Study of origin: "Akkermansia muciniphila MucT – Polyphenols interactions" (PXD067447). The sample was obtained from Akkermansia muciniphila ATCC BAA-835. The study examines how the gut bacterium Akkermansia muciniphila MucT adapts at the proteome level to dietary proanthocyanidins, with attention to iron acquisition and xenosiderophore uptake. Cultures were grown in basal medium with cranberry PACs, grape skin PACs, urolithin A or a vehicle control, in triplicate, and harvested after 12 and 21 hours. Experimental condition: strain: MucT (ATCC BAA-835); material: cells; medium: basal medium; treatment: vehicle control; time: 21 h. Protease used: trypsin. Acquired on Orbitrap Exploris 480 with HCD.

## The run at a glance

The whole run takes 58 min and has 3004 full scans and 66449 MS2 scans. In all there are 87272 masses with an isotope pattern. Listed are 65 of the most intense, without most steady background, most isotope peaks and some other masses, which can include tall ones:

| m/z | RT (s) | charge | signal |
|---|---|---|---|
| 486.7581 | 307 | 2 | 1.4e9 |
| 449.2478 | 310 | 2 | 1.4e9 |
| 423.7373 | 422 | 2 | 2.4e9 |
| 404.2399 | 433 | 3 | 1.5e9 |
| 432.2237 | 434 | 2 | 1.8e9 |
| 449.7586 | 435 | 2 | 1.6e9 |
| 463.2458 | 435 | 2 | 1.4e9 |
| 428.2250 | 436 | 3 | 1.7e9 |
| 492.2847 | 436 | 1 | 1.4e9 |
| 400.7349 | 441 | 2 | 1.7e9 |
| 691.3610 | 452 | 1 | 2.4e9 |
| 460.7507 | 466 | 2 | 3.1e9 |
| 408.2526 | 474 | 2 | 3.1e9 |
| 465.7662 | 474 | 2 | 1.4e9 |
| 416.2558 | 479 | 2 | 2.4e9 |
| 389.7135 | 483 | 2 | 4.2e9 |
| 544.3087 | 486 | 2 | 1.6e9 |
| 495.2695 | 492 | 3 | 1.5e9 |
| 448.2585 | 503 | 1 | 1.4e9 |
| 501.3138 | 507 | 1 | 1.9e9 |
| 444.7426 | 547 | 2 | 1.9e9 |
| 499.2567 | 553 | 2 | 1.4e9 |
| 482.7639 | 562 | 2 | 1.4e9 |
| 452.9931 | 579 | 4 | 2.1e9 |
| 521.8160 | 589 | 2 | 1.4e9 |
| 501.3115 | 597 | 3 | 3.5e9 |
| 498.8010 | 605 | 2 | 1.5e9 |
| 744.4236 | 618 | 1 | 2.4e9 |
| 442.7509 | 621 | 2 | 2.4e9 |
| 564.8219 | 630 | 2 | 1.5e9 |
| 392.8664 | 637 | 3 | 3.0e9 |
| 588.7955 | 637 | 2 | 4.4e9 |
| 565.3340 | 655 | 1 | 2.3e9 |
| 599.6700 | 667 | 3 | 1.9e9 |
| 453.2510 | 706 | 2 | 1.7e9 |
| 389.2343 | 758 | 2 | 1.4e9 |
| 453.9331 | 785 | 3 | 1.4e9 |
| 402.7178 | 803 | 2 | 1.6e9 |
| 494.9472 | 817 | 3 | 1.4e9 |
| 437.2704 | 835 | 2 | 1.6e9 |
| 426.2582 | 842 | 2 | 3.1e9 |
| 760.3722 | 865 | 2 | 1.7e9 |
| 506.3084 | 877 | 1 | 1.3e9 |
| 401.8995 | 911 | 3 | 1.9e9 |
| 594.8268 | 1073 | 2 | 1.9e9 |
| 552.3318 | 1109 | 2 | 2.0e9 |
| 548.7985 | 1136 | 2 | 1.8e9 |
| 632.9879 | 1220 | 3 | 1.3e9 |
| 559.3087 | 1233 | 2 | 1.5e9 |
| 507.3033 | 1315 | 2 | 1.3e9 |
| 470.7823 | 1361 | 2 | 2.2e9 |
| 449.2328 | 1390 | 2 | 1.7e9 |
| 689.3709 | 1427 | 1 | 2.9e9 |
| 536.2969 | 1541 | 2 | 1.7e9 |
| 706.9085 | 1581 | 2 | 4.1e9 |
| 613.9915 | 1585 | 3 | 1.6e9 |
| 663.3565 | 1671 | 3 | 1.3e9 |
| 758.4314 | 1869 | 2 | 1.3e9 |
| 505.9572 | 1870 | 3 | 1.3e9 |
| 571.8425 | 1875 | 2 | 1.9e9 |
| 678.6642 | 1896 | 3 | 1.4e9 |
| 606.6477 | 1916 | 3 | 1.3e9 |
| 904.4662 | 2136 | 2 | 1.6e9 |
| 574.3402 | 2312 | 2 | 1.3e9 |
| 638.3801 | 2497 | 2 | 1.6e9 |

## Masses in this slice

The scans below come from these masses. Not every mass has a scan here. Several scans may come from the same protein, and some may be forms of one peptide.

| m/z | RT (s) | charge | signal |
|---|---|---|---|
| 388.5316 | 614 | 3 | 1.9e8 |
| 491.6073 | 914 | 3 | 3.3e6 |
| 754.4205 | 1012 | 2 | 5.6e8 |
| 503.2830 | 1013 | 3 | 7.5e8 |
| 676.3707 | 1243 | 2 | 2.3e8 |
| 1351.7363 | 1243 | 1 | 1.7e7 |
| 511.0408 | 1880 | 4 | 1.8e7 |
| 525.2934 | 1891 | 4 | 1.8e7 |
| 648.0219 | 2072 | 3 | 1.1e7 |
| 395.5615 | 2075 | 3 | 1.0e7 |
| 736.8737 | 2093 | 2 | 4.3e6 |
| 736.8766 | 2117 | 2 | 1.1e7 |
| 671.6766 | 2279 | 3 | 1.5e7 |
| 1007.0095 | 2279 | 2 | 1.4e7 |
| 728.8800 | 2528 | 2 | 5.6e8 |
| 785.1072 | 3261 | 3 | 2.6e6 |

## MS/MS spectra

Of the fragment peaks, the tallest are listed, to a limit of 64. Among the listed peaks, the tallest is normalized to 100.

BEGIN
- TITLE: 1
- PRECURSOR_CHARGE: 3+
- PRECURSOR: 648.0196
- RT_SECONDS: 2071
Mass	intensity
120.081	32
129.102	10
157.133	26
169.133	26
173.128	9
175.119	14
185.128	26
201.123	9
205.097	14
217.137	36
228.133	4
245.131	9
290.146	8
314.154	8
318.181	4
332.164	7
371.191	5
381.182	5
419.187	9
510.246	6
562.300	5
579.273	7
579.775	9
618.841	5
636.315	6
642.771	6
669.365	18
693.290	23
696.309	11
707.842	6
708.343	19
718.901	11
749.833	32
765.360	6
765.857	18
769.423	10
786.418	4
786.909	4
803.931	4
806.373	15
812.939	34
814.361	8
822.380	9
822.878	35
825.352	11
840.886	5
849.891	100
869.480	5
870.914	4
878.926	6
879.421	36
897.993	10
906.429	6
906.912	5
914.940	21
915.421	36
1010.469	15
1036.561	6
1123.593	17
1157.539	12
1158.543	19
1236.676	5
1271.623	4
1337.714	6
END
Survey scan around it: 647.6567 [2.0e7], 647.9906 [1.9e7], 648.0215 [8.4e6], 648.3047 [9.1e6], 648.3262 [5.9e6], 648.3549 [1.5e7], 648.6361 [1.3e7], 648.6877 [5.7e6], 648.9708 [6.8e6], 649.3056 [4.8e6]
Likeliest peptide: FGISTVTISSWMKASKAK (0.99)
Protein: Transposase IS3/IS911 family protein (Amuc_0127, B2ULS7)
Fragment ions: 1036.561: y(9), 1123.593: y(10), 562.300: y(10)++, 1236.676: y(11), 618.841: y(11)++, 1337.714: y(12), 669.365: y(12)++, 718.901: y(13)++, 769.423: y(14)++, 812.939: y(15)++, 869.480: y(16)++, 897.993: y(17)++, 205.097: b(2), 318.181: b(3), 129.102: y(1)-H2O, 201.123: y(2)-NH3, 803.931: y(15)-H2O++, 120.081: Imm-F
Probable co-eluting peptide: LALNDGSIFGKEGEGFMR, charge 3, m/z 647.66; its peaks: 175.119: y(1), 185.128: b(2), 510.246: y(4), 696.309: y(6), 825.352: y(7), 1010.469: y(9), 1157.539: y(10)

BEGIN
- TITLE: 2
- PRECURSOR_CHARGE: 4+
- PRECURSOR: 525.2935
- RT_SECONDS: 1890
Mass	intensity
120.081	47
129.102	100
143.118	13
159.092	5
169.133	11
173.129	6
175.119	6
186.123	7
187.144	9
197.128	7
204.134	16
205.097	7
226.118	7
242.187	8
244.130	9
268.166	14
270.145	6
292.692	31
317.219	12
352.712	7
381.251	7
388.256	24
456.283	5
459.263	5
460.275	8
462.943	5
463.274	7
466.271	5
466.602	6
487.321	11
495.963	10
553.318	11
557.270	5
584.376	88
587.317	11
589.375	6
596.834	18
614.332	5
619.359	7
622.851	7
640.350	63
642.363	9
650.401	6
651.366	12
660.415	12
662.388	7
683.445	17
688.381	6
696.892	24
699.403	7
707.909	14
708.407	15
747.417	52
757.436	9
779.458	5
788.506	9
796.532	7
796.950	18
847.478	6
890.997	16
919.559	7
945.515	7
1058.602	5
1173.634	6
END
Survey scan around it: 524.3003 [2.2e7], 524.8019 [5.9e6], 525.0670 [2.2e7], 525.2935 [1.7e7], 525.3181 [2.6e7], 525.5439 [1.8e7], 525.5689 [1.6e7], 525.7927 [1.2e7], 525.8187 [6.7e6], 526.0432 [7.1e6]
Compared with scan 1, the neutral mass is about 156.11 Da heavier. Recurring here: that scan's b(2). Moved by the same mass, divided by the ion's charge: scan 1's y(10)++ to 640.350 (y(11)++ here), y(11)++ to 696.892 (y(12)++ here), y(12)++ to 747.417 (y(13)++ here), y(13)++ to 796.950 (y(14)++ here), y(14)++ to 847.478 (y(15)++ here).
Likeliest peptide: FGISTVTISSWMKASKAKR (0.99)
Protein: Transposase IS3/IS911 family protein (Amuc_0127, B2ULS7)
Fragment ions: 175.119: y(1), 589.375: y(5), 197.128: y(5)+++, 660.415: y(6), 788.506: y(7), 919.559: y(8), 460.275: y(8)++, 553.318: y(9)++, 596.834: y(10)++, 640.350: y(11)++, 696.892: y(12)++, 747.417: y(13)++, 796.950: y(14)++, 847.478: y(15)++, 890.997: y(16)++, 205.097: b(2), 688.381: y(12)-NH3++, 587.317: b(6)-H2O, 120.081: Imm-F, 159.092: Imm-W
Probable co-eluting peptide: LKNGKDAAFLDKLVPVALGK, charge 4, m/z 525.07; its peaks: 204.134: y(2), 242.187: b(2), 317.219: y(3), 388.256: y(4), 487.321: y(5), 584.376: y(6), 683.445: y(7), 796.532: y(8), 945.515: b(9), 1058.602: b(10)

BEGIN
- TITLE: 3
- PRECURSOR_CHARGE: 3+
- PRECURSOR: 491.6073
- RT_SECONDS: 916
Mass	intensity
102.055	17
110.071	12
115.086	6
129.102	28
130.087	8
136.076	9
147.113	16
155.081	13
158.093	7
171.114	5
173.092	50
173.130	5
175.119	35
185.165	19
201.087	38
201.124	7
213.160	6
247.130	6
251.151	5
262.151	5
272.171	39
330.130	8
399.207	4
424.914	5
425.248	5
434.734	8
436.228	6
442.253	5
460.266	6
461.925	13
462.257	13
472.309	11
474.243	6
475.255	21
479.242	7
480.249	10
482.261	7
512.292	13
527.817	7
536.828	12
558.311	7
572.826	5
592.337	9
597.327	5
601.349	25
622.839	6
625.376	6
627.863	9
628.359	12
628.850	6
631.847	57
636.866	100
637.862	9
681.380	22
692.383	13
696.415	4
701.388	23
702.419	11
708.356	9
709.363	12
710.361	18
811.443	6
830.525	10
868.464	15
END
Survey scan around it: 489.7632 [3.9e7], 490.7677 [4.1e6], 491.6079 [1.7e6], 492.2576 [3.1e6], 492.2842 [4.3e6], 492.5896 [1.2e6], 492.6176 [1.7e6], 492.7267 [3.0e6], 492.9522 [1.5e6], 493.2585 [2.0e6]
Likeliest peptide: AEAEELKNRLTAK (0.99)
Protein: Transposase IS3/IS911 family protein (Amuc_0127, B2ULS7)
Fragment ions: 147.113: y(1), 702.419: y(6), 830.525: y(7), 472.309: y(8)++, 536.828: y(9)++, 601.349: y(10)++, 636.866: y(11)++, 424.914: y(11)+++, 701.388: y(12)++, 201.087: b(2), 129.102: y(1)-H2O, 130.087: y(1)-NH3, 201.124: y(2)-NH3, 527.817: y(9)-H2O++, 627.863: y(11)-H2O++, 628.359: y(11)-NH3++, 692.383: y(12)-H2O++, 173.092: a(2), 330.130: internal EAE, 102.055: Imm-E, 425.248: y(11)+++ M+1

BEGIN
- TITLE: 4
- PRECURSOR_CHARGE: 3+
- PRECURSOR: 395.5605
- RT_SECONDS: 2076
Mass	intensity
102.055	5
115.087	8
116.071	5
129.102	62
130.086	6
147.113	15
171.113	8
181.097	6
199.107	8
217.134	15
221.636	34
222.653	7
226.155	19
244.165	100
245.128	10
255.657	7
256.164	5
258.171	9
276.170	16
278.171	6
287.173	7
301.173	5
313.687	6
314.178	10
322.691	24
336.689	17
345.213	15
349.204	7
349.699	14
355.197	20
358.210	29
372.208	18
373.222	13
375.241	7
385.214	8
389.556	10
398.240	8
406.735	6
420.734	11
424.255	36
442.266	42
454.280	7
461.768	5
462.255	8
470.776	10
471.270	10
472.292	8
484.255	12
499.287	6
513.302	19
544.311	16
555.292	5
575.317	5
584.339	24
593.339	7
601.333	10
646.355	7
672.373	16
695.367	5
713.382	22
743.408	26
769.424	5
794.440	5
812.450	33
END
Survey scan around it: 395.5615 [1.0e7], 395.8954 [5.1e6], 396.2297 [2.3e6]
Likeliest peptide: K(ac)PGTKNTTAPK (0.55) / KPGTK(ac)NTTAPK (0.05)
Protein: Transposase IS3/IS911 family protein (Amuc_0127, B2ULS7), if the peptide is right
Fragment ions (first sequence): 147.113: y(1), 244.165: y(2), 769.424: b(7), 385.214: b(7)++, 129.102: y(1)-H2O, 130.086: y(1)-NH3, 226.155: y(2)-H2O, 398.240: y(4)-H2O, 499.287: y(5)-H2O, 462.255: b(9)-H2O++, 389.556: precursor-H2O+++

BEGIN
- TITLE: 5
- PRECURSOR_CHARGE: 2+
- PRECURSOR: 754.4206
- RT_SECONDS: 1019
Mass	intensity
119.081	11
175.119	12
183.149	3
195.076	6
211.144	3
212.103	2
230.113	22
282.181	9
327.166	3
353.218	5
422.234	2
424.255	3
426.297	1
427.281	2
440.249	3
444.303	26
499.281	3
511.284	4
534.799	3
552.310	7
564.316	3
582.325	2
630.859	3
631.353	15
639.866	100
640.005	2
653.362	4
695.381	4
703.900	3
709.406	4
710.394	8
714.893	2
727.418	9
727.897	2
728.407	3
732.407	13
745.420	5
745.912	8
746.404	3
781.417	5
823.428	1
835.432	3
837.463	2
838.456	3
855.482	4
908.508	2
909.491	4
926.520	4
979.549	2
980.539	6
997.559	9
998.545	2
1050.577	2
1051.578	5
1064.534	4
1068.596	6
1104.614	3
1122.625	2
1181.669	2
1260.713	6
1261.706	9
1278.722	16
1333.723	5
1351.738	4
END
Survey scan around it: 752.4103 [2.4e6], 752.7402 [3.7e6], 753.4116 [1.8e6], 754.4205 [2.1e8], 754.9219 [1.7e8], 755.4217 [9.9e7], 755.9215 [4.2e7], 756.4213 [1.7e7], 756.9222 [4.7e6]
Likeliest peptide: TQPLAAAQPADLRR (0.99)
Protein: Transposase IS3/IS911 family protein (Amuc_0127, B2ULS7)
Fragment ions: 175.119: y(1), 444.303: y(3), 727.418: y(6), 855.482: y(7), 926.520: y(8), 997.559: y(9), 499.281: y(9)++, 1068.596: y(10), 534.799: y(10)++, 1181.669: y(11), 1278.722: y(12), 639.866: y(12)++, 703.900: y(13)++, 230.113: b(2), 327.166: b(3), 440.249: b(4), 511.284: b(5), 582.325: b(6), 653.362: b(7), 781.417: b(8), 1064.534: b(11), 1333.723: b(13), 426.297: y(3)-H2O, 427.281: y(3)-NH3, 709.406: y(6)-H2O, 710.394: y(6)-NH3, 837.463: y(7)-H2O, 838.456: y(7)-NH3, 908.508: y(8)-H2O, 909.491: y(8)-NH3, 979.549: y(9)-H2O, 980.539: y(9)-NH3, 1050.577: y(10)-H2O, 1051.578: y(10)-NH3, 1260.713: y(12)-H2O, 1261.706: y(12)-NH3, 630.859: y(12)-H2O++, 631.353: y(12)-NH3++, 695.381: y(13)-NH3++, 212.103: b(2)-H2O, 422.234: b(4)-H2O, 564.316: b(6)-H2O, 745.420: precursor-H2O++, 745.912: precursor-NH3++, 183.149: internal PL-CO, 211.144: internal PL, 282.181: internal PLA, 353.218: internal PLAA, 424.255: internal PLAAA, 552.310: internal PLAAAQ

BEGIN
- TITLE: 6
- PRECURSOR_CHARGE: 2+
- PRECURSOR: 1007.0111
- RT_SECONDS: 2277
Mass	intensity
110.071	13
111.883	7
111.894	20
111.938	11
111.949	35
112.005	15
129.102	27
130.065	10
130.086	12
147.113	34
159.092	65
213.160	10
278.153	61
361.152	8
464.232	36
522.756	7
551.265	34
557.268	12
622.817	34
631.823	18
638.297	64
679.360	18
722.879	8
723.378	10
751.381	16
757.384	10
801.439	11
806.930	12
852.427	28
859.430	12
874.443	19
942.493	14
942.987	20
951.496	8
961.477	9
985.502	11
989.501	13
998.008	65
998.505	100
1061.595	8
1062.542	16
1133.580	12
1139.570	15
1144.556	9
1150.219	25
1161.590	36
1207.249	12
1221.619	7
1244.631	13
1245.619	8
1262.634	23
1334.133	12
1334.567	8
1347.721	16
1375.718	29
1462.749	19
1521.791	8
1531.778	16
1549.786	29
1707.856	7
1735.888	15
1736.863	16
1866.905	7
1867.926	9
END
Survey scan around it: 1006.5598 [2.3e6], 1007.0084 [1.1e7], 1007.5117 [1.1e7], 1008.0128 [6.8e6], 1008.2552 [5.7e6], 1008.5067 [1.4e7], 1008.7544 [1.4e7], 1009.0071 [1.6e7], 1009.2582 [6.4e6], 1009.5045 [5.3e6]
Likeliest peptide: EAAERFGISTVTISSWMK (0.99)
Protein: Transposase IS3/IS911 family protein (Amuc_0127, B2ULS7)
Fragment ions: 147.113: y(1), 278.153: y(2), 464.232: y(3), 551.265: y(4), 638.297: y(5), 751.381: y(6), 852.427: y(7), 951.496: y(8), 1139.570: y(10), 806.930: y(14)++, 942.493: y(17)++, 557.268: b(5), 874.443: b(8), 961.477: b(9), 1161.590: b(11), 1262.634: b(12), 631.823: b(12)++, 1375.718: b(13), 1462.749: b(14), 1549.786: b(15), 1866.905: b(17), 129.102: y(1)-H2O, 130.086: y(1)-NH3, 522.756: b(10)-H2O++, 1144.556: b(11)-NH3, 1244.631: b(12)-H2O, 1245.619: b(12)-NH3, 622.817: b(12)-H2O++, 679.360: b(13)-H2O++, 722.879: b(14)-H2O++, 1531.778: b(15)-H2O, 859.430: b(16)-H2O++, 1347.721: a(13), 1521.791: a(15), 998.008: precursor-H2O++, 998.505: precursor-NH3++, 361.152: internal SSW, 159.092: Imm-W, 723.378: b(14)-H2O++ M+1, 942.987: y(17)++ M+1

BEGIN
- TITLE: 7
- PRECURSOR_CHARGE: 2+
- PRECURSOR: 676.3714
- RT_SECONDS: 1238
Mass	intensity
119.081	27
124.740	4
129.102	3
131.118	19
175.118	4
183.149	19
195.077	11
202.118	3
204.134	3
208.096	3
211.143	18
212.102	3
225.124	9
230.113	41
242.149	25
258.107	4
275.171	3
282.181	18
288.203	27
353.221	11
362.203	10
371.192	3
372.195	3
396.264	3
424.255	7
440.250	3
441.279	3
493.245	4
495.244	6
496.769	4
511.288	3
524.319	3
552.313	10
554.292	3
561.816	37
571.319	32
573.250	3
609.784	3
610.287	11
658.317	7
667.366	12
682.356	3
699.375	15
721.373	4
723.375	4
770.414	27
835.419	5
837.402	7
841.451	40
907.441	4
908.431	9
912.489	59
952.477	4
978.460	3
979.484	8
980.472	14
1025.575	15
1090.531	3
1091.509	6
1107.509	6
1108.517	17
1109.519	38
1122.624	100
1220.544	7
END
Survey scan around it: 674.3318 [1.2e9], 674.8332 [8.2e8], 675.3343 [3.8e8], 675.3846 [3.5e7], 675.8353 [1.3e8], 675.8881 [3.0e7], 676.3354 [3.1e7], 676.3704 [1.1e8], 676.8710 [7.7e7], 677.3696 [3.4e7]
Against scan 5, this peptide measures about 156.10 Da lighter. Recurring here: that scan's b(2), b(4), b(5) and y(1). Moved by the same mass: that scan's y(3) to 288.203 (y(2) here), y(6) to 571.319 (y(5) here), y(7) to 699.375 (y(6) here), y(8) to 770.414 (y(7) here), y(9) to 841.451 (y(8) here).
Likeliest peptide: TQPLAAAQPADLR (0.99)
Protein: Transposase IS3/IS911 family protein (Amuc_0127, B2ULS7)
Fragment ions: 175.118: y(1), 288.203: y(2), 571.319: y(5), 699.375: y(6), 770.414: y(7), 841.451: y(8), 912.489: y(9), 1025.575: y(10), 1122.624: y(11), 561.816: y(11)++, 230.113: b(2), 440.250: b(4), 511.288: b(5), 554.292: y(5)-NH3, 682.356: y(6)-NH3, 212.102: b(2)-H2O, 202.118: a(2), 667.366: precursor-H2O++, 183.149: internal PL-CO, 211.143: internal PL, 282.181: internal PLA, 424.255: internal PLAAA, 552.313: internal PLAAAQ

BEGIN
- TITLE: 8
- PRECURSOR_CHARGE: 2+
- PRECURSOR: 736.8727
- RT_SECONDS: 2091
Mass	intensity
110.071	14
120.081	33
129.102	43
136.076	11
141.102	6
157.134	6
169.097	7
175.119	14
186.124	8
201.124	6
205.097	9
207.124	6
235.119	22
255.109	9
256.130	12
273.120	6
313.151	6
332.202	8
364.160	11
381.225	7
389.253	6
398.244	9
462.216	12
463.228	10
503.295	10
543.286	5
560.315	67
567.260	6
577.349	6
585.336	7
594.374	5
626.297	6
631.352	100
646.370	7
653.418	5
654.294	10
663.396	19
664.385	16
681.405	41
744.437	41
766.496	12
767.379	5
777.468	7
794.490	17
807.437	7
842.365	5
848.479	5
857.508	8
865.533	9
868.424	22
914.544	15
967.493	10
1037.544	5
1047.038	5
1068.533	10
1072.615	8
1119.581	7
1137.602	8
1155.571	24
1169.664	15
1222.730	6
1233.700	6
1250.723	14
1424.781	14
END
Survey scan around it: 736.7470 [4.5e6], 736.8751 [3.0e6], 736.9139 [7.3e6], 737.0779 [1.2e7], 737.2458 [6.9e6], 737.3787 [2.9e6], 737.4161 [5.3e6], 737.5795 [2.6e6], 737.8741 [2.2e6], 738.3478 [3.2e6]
Relative to scan 1, the neutral mass is about 469.31 Da lighter. Recurring here: scan 1's b(2). Shifted by that mass: that scan's y(9) to 567.260 (y(4) here), y(10) to 654.294 (y(5) here), y(11) to 767.379 (y(6) here), y(12) to 868.424 (y(7) here).
Likeliest peptide: FGISTVTISSWM(ox)K (0.90)
Protein: Transposase IS3/IS911 family protein (Amuc_0127, B2ULS7)
Fragment ions: 567.260: y(4), 654.294: y(5), 767.379: y(6), 868.424: y(7), 967.493: y(8), 1068.533: y(9), 1155.571: y(10), 205.097: b(2), 129.102: y(1)-H2O, 462.216: y(3)-H2O, 120.081: Imm-F

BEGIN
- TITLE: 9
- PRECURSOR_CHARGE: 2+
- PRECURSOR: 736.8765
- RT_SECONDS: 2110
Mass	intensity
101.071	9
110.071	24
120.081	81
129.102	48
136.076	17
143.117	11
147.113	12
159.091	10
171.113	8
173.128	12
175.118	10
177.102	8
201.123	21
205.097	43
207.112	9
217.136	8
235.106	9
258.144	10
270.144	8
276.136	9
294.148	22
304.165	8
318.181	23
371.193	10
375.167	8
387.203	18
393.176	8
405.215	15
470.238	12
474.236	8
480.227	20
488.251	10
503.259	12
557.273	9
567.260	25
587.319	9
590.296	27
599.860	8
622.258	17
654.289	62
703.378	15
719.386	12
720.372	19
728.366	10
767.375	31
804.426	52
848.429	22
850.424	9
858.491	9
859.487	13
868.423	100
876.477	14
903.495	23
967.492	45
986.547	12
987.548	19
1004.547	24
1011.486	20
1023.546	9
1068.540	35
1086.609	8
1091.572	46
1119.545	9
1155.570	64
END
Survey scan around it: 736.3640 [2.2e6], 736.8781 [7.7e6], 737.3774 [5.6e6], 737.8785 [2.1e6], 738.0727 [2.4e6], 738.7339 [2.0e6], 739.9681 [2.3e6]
The same precursor as scan 8 and at about the same time. Recurring here: that scan's b(2), y(4), y(5), y(6), y(7), y(8), y(9) and y(10).
Likeliest peptide: FGISTVTISSWM(ox)K (0.99)
Protein: Transposase IS3/IS911 family protein (Amuc_0127, B2ULS7)
Fragment ions: 147.113: y(1), 294.148: y(2), 480.227: y(3), 567.260: y(4), 654.289: y(5), 767.375: y(6), 868.423: y(7), 967.492: y(8), 1068.540: y(9), 1155.570: y(10), 205.097: b(2), 318.181: b(3), 405.215: b(4), 129.102: y(1)-H2O, 276.136: y(2)-H2O, 503.259: y(4)-CH4SO, 590.296: y(5)-CH4SO, 703.378: y(6)-CH4SO, 804.426: y(7)-CH4SO, 903.495: y(8)-CH4SO, 1004.547: y(9)-CH4SO, 1091.572: y(10)-CH4SO, 387.203: b(4)-H2O, 488.251: b(5)-H2O, 587.319: b(6)-H2O, 177.102: a(2), 728.366: precursor-NH3++, 143.117: internal GI-CO, 171.113: internal GI, 173.128: internal IS-CO, 201.123: internal IS, 258.144: internal GIS, 474.236: internal ISSW, 120.081: Imm-F, 159.091: Imm-W

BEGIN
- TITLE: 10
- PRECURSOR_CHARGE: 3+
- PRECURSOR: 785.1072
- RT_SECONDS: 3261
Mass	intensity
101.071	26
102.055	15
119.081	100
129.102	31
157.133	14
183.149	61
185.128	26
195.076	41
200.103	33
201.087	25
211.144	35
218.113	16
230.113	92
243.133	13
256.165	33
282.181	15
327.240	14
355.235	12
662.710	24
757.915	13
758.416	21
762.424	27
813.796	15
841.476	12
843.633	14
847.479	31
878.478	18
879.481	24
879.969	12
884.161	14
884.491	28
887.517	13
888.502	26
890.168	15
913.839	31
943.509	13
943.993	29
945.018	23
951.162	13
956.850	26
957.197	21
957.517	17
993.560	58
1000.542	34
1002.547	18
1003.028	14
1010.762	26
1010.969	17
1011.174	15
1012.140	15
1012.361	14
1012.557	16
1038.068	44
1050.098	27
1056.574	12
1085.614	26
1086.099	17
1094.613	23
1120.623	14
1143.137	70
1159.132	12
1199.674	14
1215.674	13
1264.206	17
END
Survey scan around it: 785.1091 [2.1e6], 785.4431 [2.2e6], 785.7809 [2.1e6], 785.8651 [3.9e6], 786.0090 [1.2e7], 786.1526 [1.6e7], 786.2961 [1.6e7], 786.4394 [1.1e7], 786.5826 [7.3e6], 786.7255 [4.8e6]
Likeliest peptide: LAAVLEEIADLEAQTAKLDALR (0.90)
Protein: Transposase IS3/IS911 family protein (Amuc_0127, B2ULS7)
Fragment ions: 887.517: y(8), 1215.674: y(11), 757.915: y(14)++, 943.509: y(17)++, 1120.623: y(21)++, 185.128: b(2), 256.165: b(3), 355.235: b(4), 157.133: a(2), 327.240: a(4), 101.071: Imm-Q, 102.055: Imm-E, 758.416: y(14)++ M+1

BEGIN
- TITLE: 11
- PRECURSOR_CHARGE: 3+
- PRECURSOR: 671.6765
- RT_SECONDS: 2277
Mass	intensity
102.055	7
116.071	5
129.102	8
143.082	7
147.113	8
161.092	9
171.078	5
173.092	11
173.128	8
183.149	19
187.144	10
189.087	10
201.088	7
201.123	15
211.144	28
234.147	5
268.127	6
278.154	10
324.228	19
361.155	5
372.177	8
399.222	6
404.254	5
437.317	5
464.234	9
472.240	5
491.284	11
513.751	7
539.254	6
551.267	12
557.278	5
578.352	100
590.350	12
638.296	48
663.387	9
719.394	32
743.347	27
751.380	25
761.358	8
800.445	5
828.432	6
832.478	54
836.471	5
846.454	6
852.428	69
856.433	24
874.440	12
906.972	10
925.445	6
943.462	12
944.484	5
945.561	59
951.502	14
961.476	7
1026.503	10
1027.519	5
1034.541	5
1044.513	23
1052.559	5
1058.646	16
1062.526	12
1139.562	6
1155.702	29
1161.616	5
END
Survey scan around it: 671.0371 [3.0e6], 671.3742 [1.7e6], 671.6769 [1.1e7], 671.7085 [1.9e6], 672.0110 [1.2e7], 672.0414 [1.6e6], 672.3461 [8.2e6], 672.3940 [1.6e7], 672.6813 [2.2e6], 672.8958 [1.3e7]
The same neutral mass as scan 6, at another charge and at about the same time. The peaks in common include scan 6's y(2), y(3), y(4), y(5), y(6), y(7), y(8) and y(10).
Likeliest peptide: EAAERFGISTVTISSWMK (0.99)
Protein: Transposase IS3/IS911 family protein (Amuc_0127, B2ULS7)
Fragment ions: 147.113: y(1), 278.154: y(2), 464.234: y(3), 551.267: y(4), 638.296: y(5), 751.380: y(6), 852.428: y(7), 951.502: y(8), 1052.559: y(9), 1139.562: y(10), 906.972: y(16)++, 201.088: b(2), 557.278: b(5), 761.358: b(7), 874.440: b(8), 961.476: b(9), 1062.526: b(10), 129.102: y(1)-H2O, 1034.541: y(9)-H2O, 539.254: b(5)-H2O, 743.347: b(7)-H2O, 372.177: b(7)-H2O++, 856.433: b(8)-H2O, 943.462: b(9)-H2O, 472.240: b(9)-H2O++, 1044.513: b(10)-H2O, 925.445: b(17)-NH3++, 102.055: a(1), 173.092: a(2), 846.454: a(8), 143.082: internal AA, 173.128: internal IS-CO, 201.123: internal IS
Probable co-eluting peptide: STPLLLEVSGLSK, charge 2, m/z 672.39; its peaks: 189.087: b(2), 234.147: y(2), 399.222: b(4), 404.254: y(4), 491.284: y(5), 590.350: y(6), 719.394: y(7), 832.478: y(8), 945.561: y(9), 1058.646: y(10), 1155.702: y(11)

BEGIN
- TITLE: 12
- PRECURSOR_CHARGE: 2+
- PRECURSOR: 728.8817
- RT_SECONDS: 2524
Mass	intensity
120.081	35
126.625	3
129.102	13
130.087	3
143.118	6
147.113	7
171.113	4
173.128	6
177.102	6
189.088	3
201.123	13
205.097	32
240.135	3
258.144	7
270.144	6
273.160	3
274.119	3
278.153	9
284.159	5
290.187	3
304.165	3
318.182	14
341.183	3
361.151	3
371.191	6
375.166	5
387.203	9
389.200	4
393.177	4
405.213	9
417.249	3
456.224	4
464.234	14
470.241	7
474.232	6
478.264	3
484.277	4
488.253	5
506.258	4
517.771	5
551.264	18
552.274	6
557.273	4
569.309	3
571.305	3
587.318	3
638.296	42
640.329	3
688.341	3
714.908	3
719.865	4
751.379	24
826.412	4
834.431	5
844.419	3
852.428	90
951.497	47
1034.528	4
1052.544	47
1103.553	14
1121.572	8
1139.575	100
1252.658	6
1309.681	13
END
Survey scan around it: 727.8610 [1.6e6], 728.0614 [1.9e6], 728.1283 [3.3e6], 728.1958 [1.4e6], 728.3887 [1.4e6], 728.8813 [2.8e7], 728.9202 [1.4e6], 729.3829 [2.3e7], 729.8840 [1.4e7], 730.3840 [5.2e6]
Relative to scan 8, this peptide measures about 15.98 Da lighter. Recurring here: scan 8's b(2). Shifted by that mass: that scan's y(7) to 852.428, y(8) to 951.497, y(9) to 1052.544, y(10) to 1139.575.
Likeliest peptide: FGISTVTISSWMK (0.99)
Protein: Transposase IS3/IS911 family protein (Amuc_0127, B2ULS7)
Fragment ions: 147.113: y(1), 278.153: y(2), 464.234: y(3), 551.264: y(4), 638.296: y(5), 751.379: y(6), 852.428: y(7), 951.497: y(8), 1052.544: y(9), 1139.575: y(10), 1252.658: y(11), 1309.681: y(12), 205.097: b(2), 318.182: b(3), 405.213: b(4), 506.258: b(5), 129.102: y(1)-H2O, 130.087: y(1)-NH3, 1034.528: y(9)-H2O, 517.771: y(9)-H2O++, 1121.572: y(10)-H2O, 387.203: b(4)-H2O, 488.253: b(5)-H2O, 587.318: b(6)-H2O, 177.102: a(2), 290.187: a(3), 478.264: a(5), 143.118: internal GI-CO, 171.113: internal GI, 173.128: internal IS-CO, 189.088: internal ST, 201.123: internal IS, 240.135: internal GIS-H2O, 258.144: internal GIS, 274.119: internal SW, 361.151: internal SSW, 389.200: internal STVT, 474.232: internal ISSW, 120.081: Imm-F

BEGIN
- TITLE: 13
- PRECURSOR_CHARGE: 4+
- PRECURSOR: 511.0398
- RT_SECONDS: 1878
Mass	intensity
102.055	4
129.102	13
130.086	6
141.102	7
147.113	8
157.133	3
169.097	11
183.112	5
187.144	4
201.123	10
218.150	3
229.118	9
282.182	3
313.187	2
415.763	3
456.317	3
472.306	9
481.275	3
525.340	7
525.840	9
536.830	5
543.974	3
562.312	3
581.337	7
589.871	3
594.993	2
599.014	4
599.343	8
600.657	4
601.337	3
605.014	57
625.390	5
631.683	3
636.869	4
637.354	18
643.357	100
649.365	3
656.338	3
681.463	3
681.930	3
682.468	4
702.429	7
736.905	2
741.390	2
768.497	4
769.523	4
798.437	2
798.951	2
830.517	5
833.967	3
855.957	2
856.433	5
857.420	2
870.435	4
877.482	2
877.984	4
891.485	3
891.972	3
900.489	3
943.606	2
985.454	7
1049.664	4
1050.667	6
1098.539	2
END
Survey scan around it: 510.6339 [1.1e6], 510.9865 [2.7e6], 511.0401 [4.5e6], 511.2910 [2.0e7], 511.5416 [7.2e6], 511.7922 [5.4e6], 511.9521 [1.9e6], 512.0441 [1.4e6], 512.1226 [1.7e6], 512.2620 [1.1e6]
Relative to scan 3, the neutral mass is about 568.33 Da heavier. Recurring here: scan 3's y(1), y(6), y(7), y(8)++, y(9)++ and y(11)++.
Likeliest peptide: LDALRAEAEELKNRLTAK (0.99)
Protein: Transposase IS3/IS911 family protein (Amuc_0127, B2ULS7)
Fragment ions: 147.113: y(1), 218.150: y(2), 702.429: y(6), 830.517: y(7), 415.763: y(7)++, 943.606: y(8), 472.306: y(8)++, 536.830: y(9)++, 636.869: y(11)++, 736.905: y(13)++, 581.337: y(15)+++, 605.014: y(16)+++, 643.357: y(17)+++, 229.118: b(2), 1098.539: b(10), 129.102: y(1)-H2O, 130.086: y(1)-NH3, 201.123: a(2), 102.055: Imm-E

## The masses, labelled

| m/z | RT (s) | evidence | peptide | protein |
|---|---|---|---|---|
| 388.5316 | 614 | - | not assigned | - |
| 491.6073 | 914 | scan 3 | AEAEELKNRLTAK | Transposase IS3/IS911 family protein (B2ULS7) |
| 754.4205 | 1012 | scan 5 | TQPLAAAQPADLRR | Transposase IS3/IS911 family protein (B2ULS7) |
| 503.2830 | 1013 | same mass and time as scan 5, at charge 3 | TQPLAAAQPADLRR | Transposase IS3/IS911 family protein (B2ULS7) |
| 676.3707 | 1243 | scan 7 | TQPLAAAQPADLR | Transposase IS3/IS911 family protein (B2ULS7) |
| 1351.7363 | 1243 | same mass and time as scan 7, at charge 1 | TQPLAAAQPADLR | Transposase IS3/IS911 family protein (B2ULS7) |
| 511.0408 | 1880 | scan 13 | LDALRAEAEELKNRLTAK | Transposase IS3/IS911 family protein (B2ULS7) |
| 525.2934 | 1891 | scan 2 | FGISTVTISSWMKASKAKR | Transposase IS3/IS911 family protein (B2ULS7) |
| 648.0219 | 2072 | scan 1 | FGISTVTISSWMKASKAK | Transposase IS3/IS911 family protein (B2ULS7) |
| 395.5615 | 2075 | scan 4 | K(ac)PGTKNTTAPK (uncertain) | Transposase IS3/IS911 family protein (B2ULS7), if the peptide is right |
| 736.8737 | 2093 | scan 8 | FGISTVTISSWM(ox)K | Transposase IS3/IS911 family protein (B2ULS7) |
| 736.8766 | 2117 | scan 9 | FGISTVTISSWM(ox)K | Transposase IS3/IS911 family protein (B2ULS7) |
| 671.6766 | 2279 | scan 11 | EAAERFGISTVTISSWMK | Transposase IS3/IS911 family protein (B2ULS7) |
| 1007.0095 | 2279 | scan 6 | EAAERFGISTVTISSWMK | Transposase IS3/IS911 family protein (B2ULS7) |
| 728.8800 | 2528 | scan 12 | FGISTVTISSWMK | Transposase IS3/IS911 family protein (B2ULS7) |
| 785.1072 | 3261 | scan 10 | LAAVLEEIADLEAQTAKLDALR | Transposase IS3/IS911 family protein (B2ULS7) |

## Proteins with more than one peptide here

- Scans 1, 2, 3, 5, 6, 7, 8, 9, 10, 11, 12 and 13: 9 peptides of Transposase IS3/IS911 family protein (Amuc_0127, B2ULS7). These scans cover residues 39-62 and 76-124 of its 126 residues. Scan 4 may belong here too.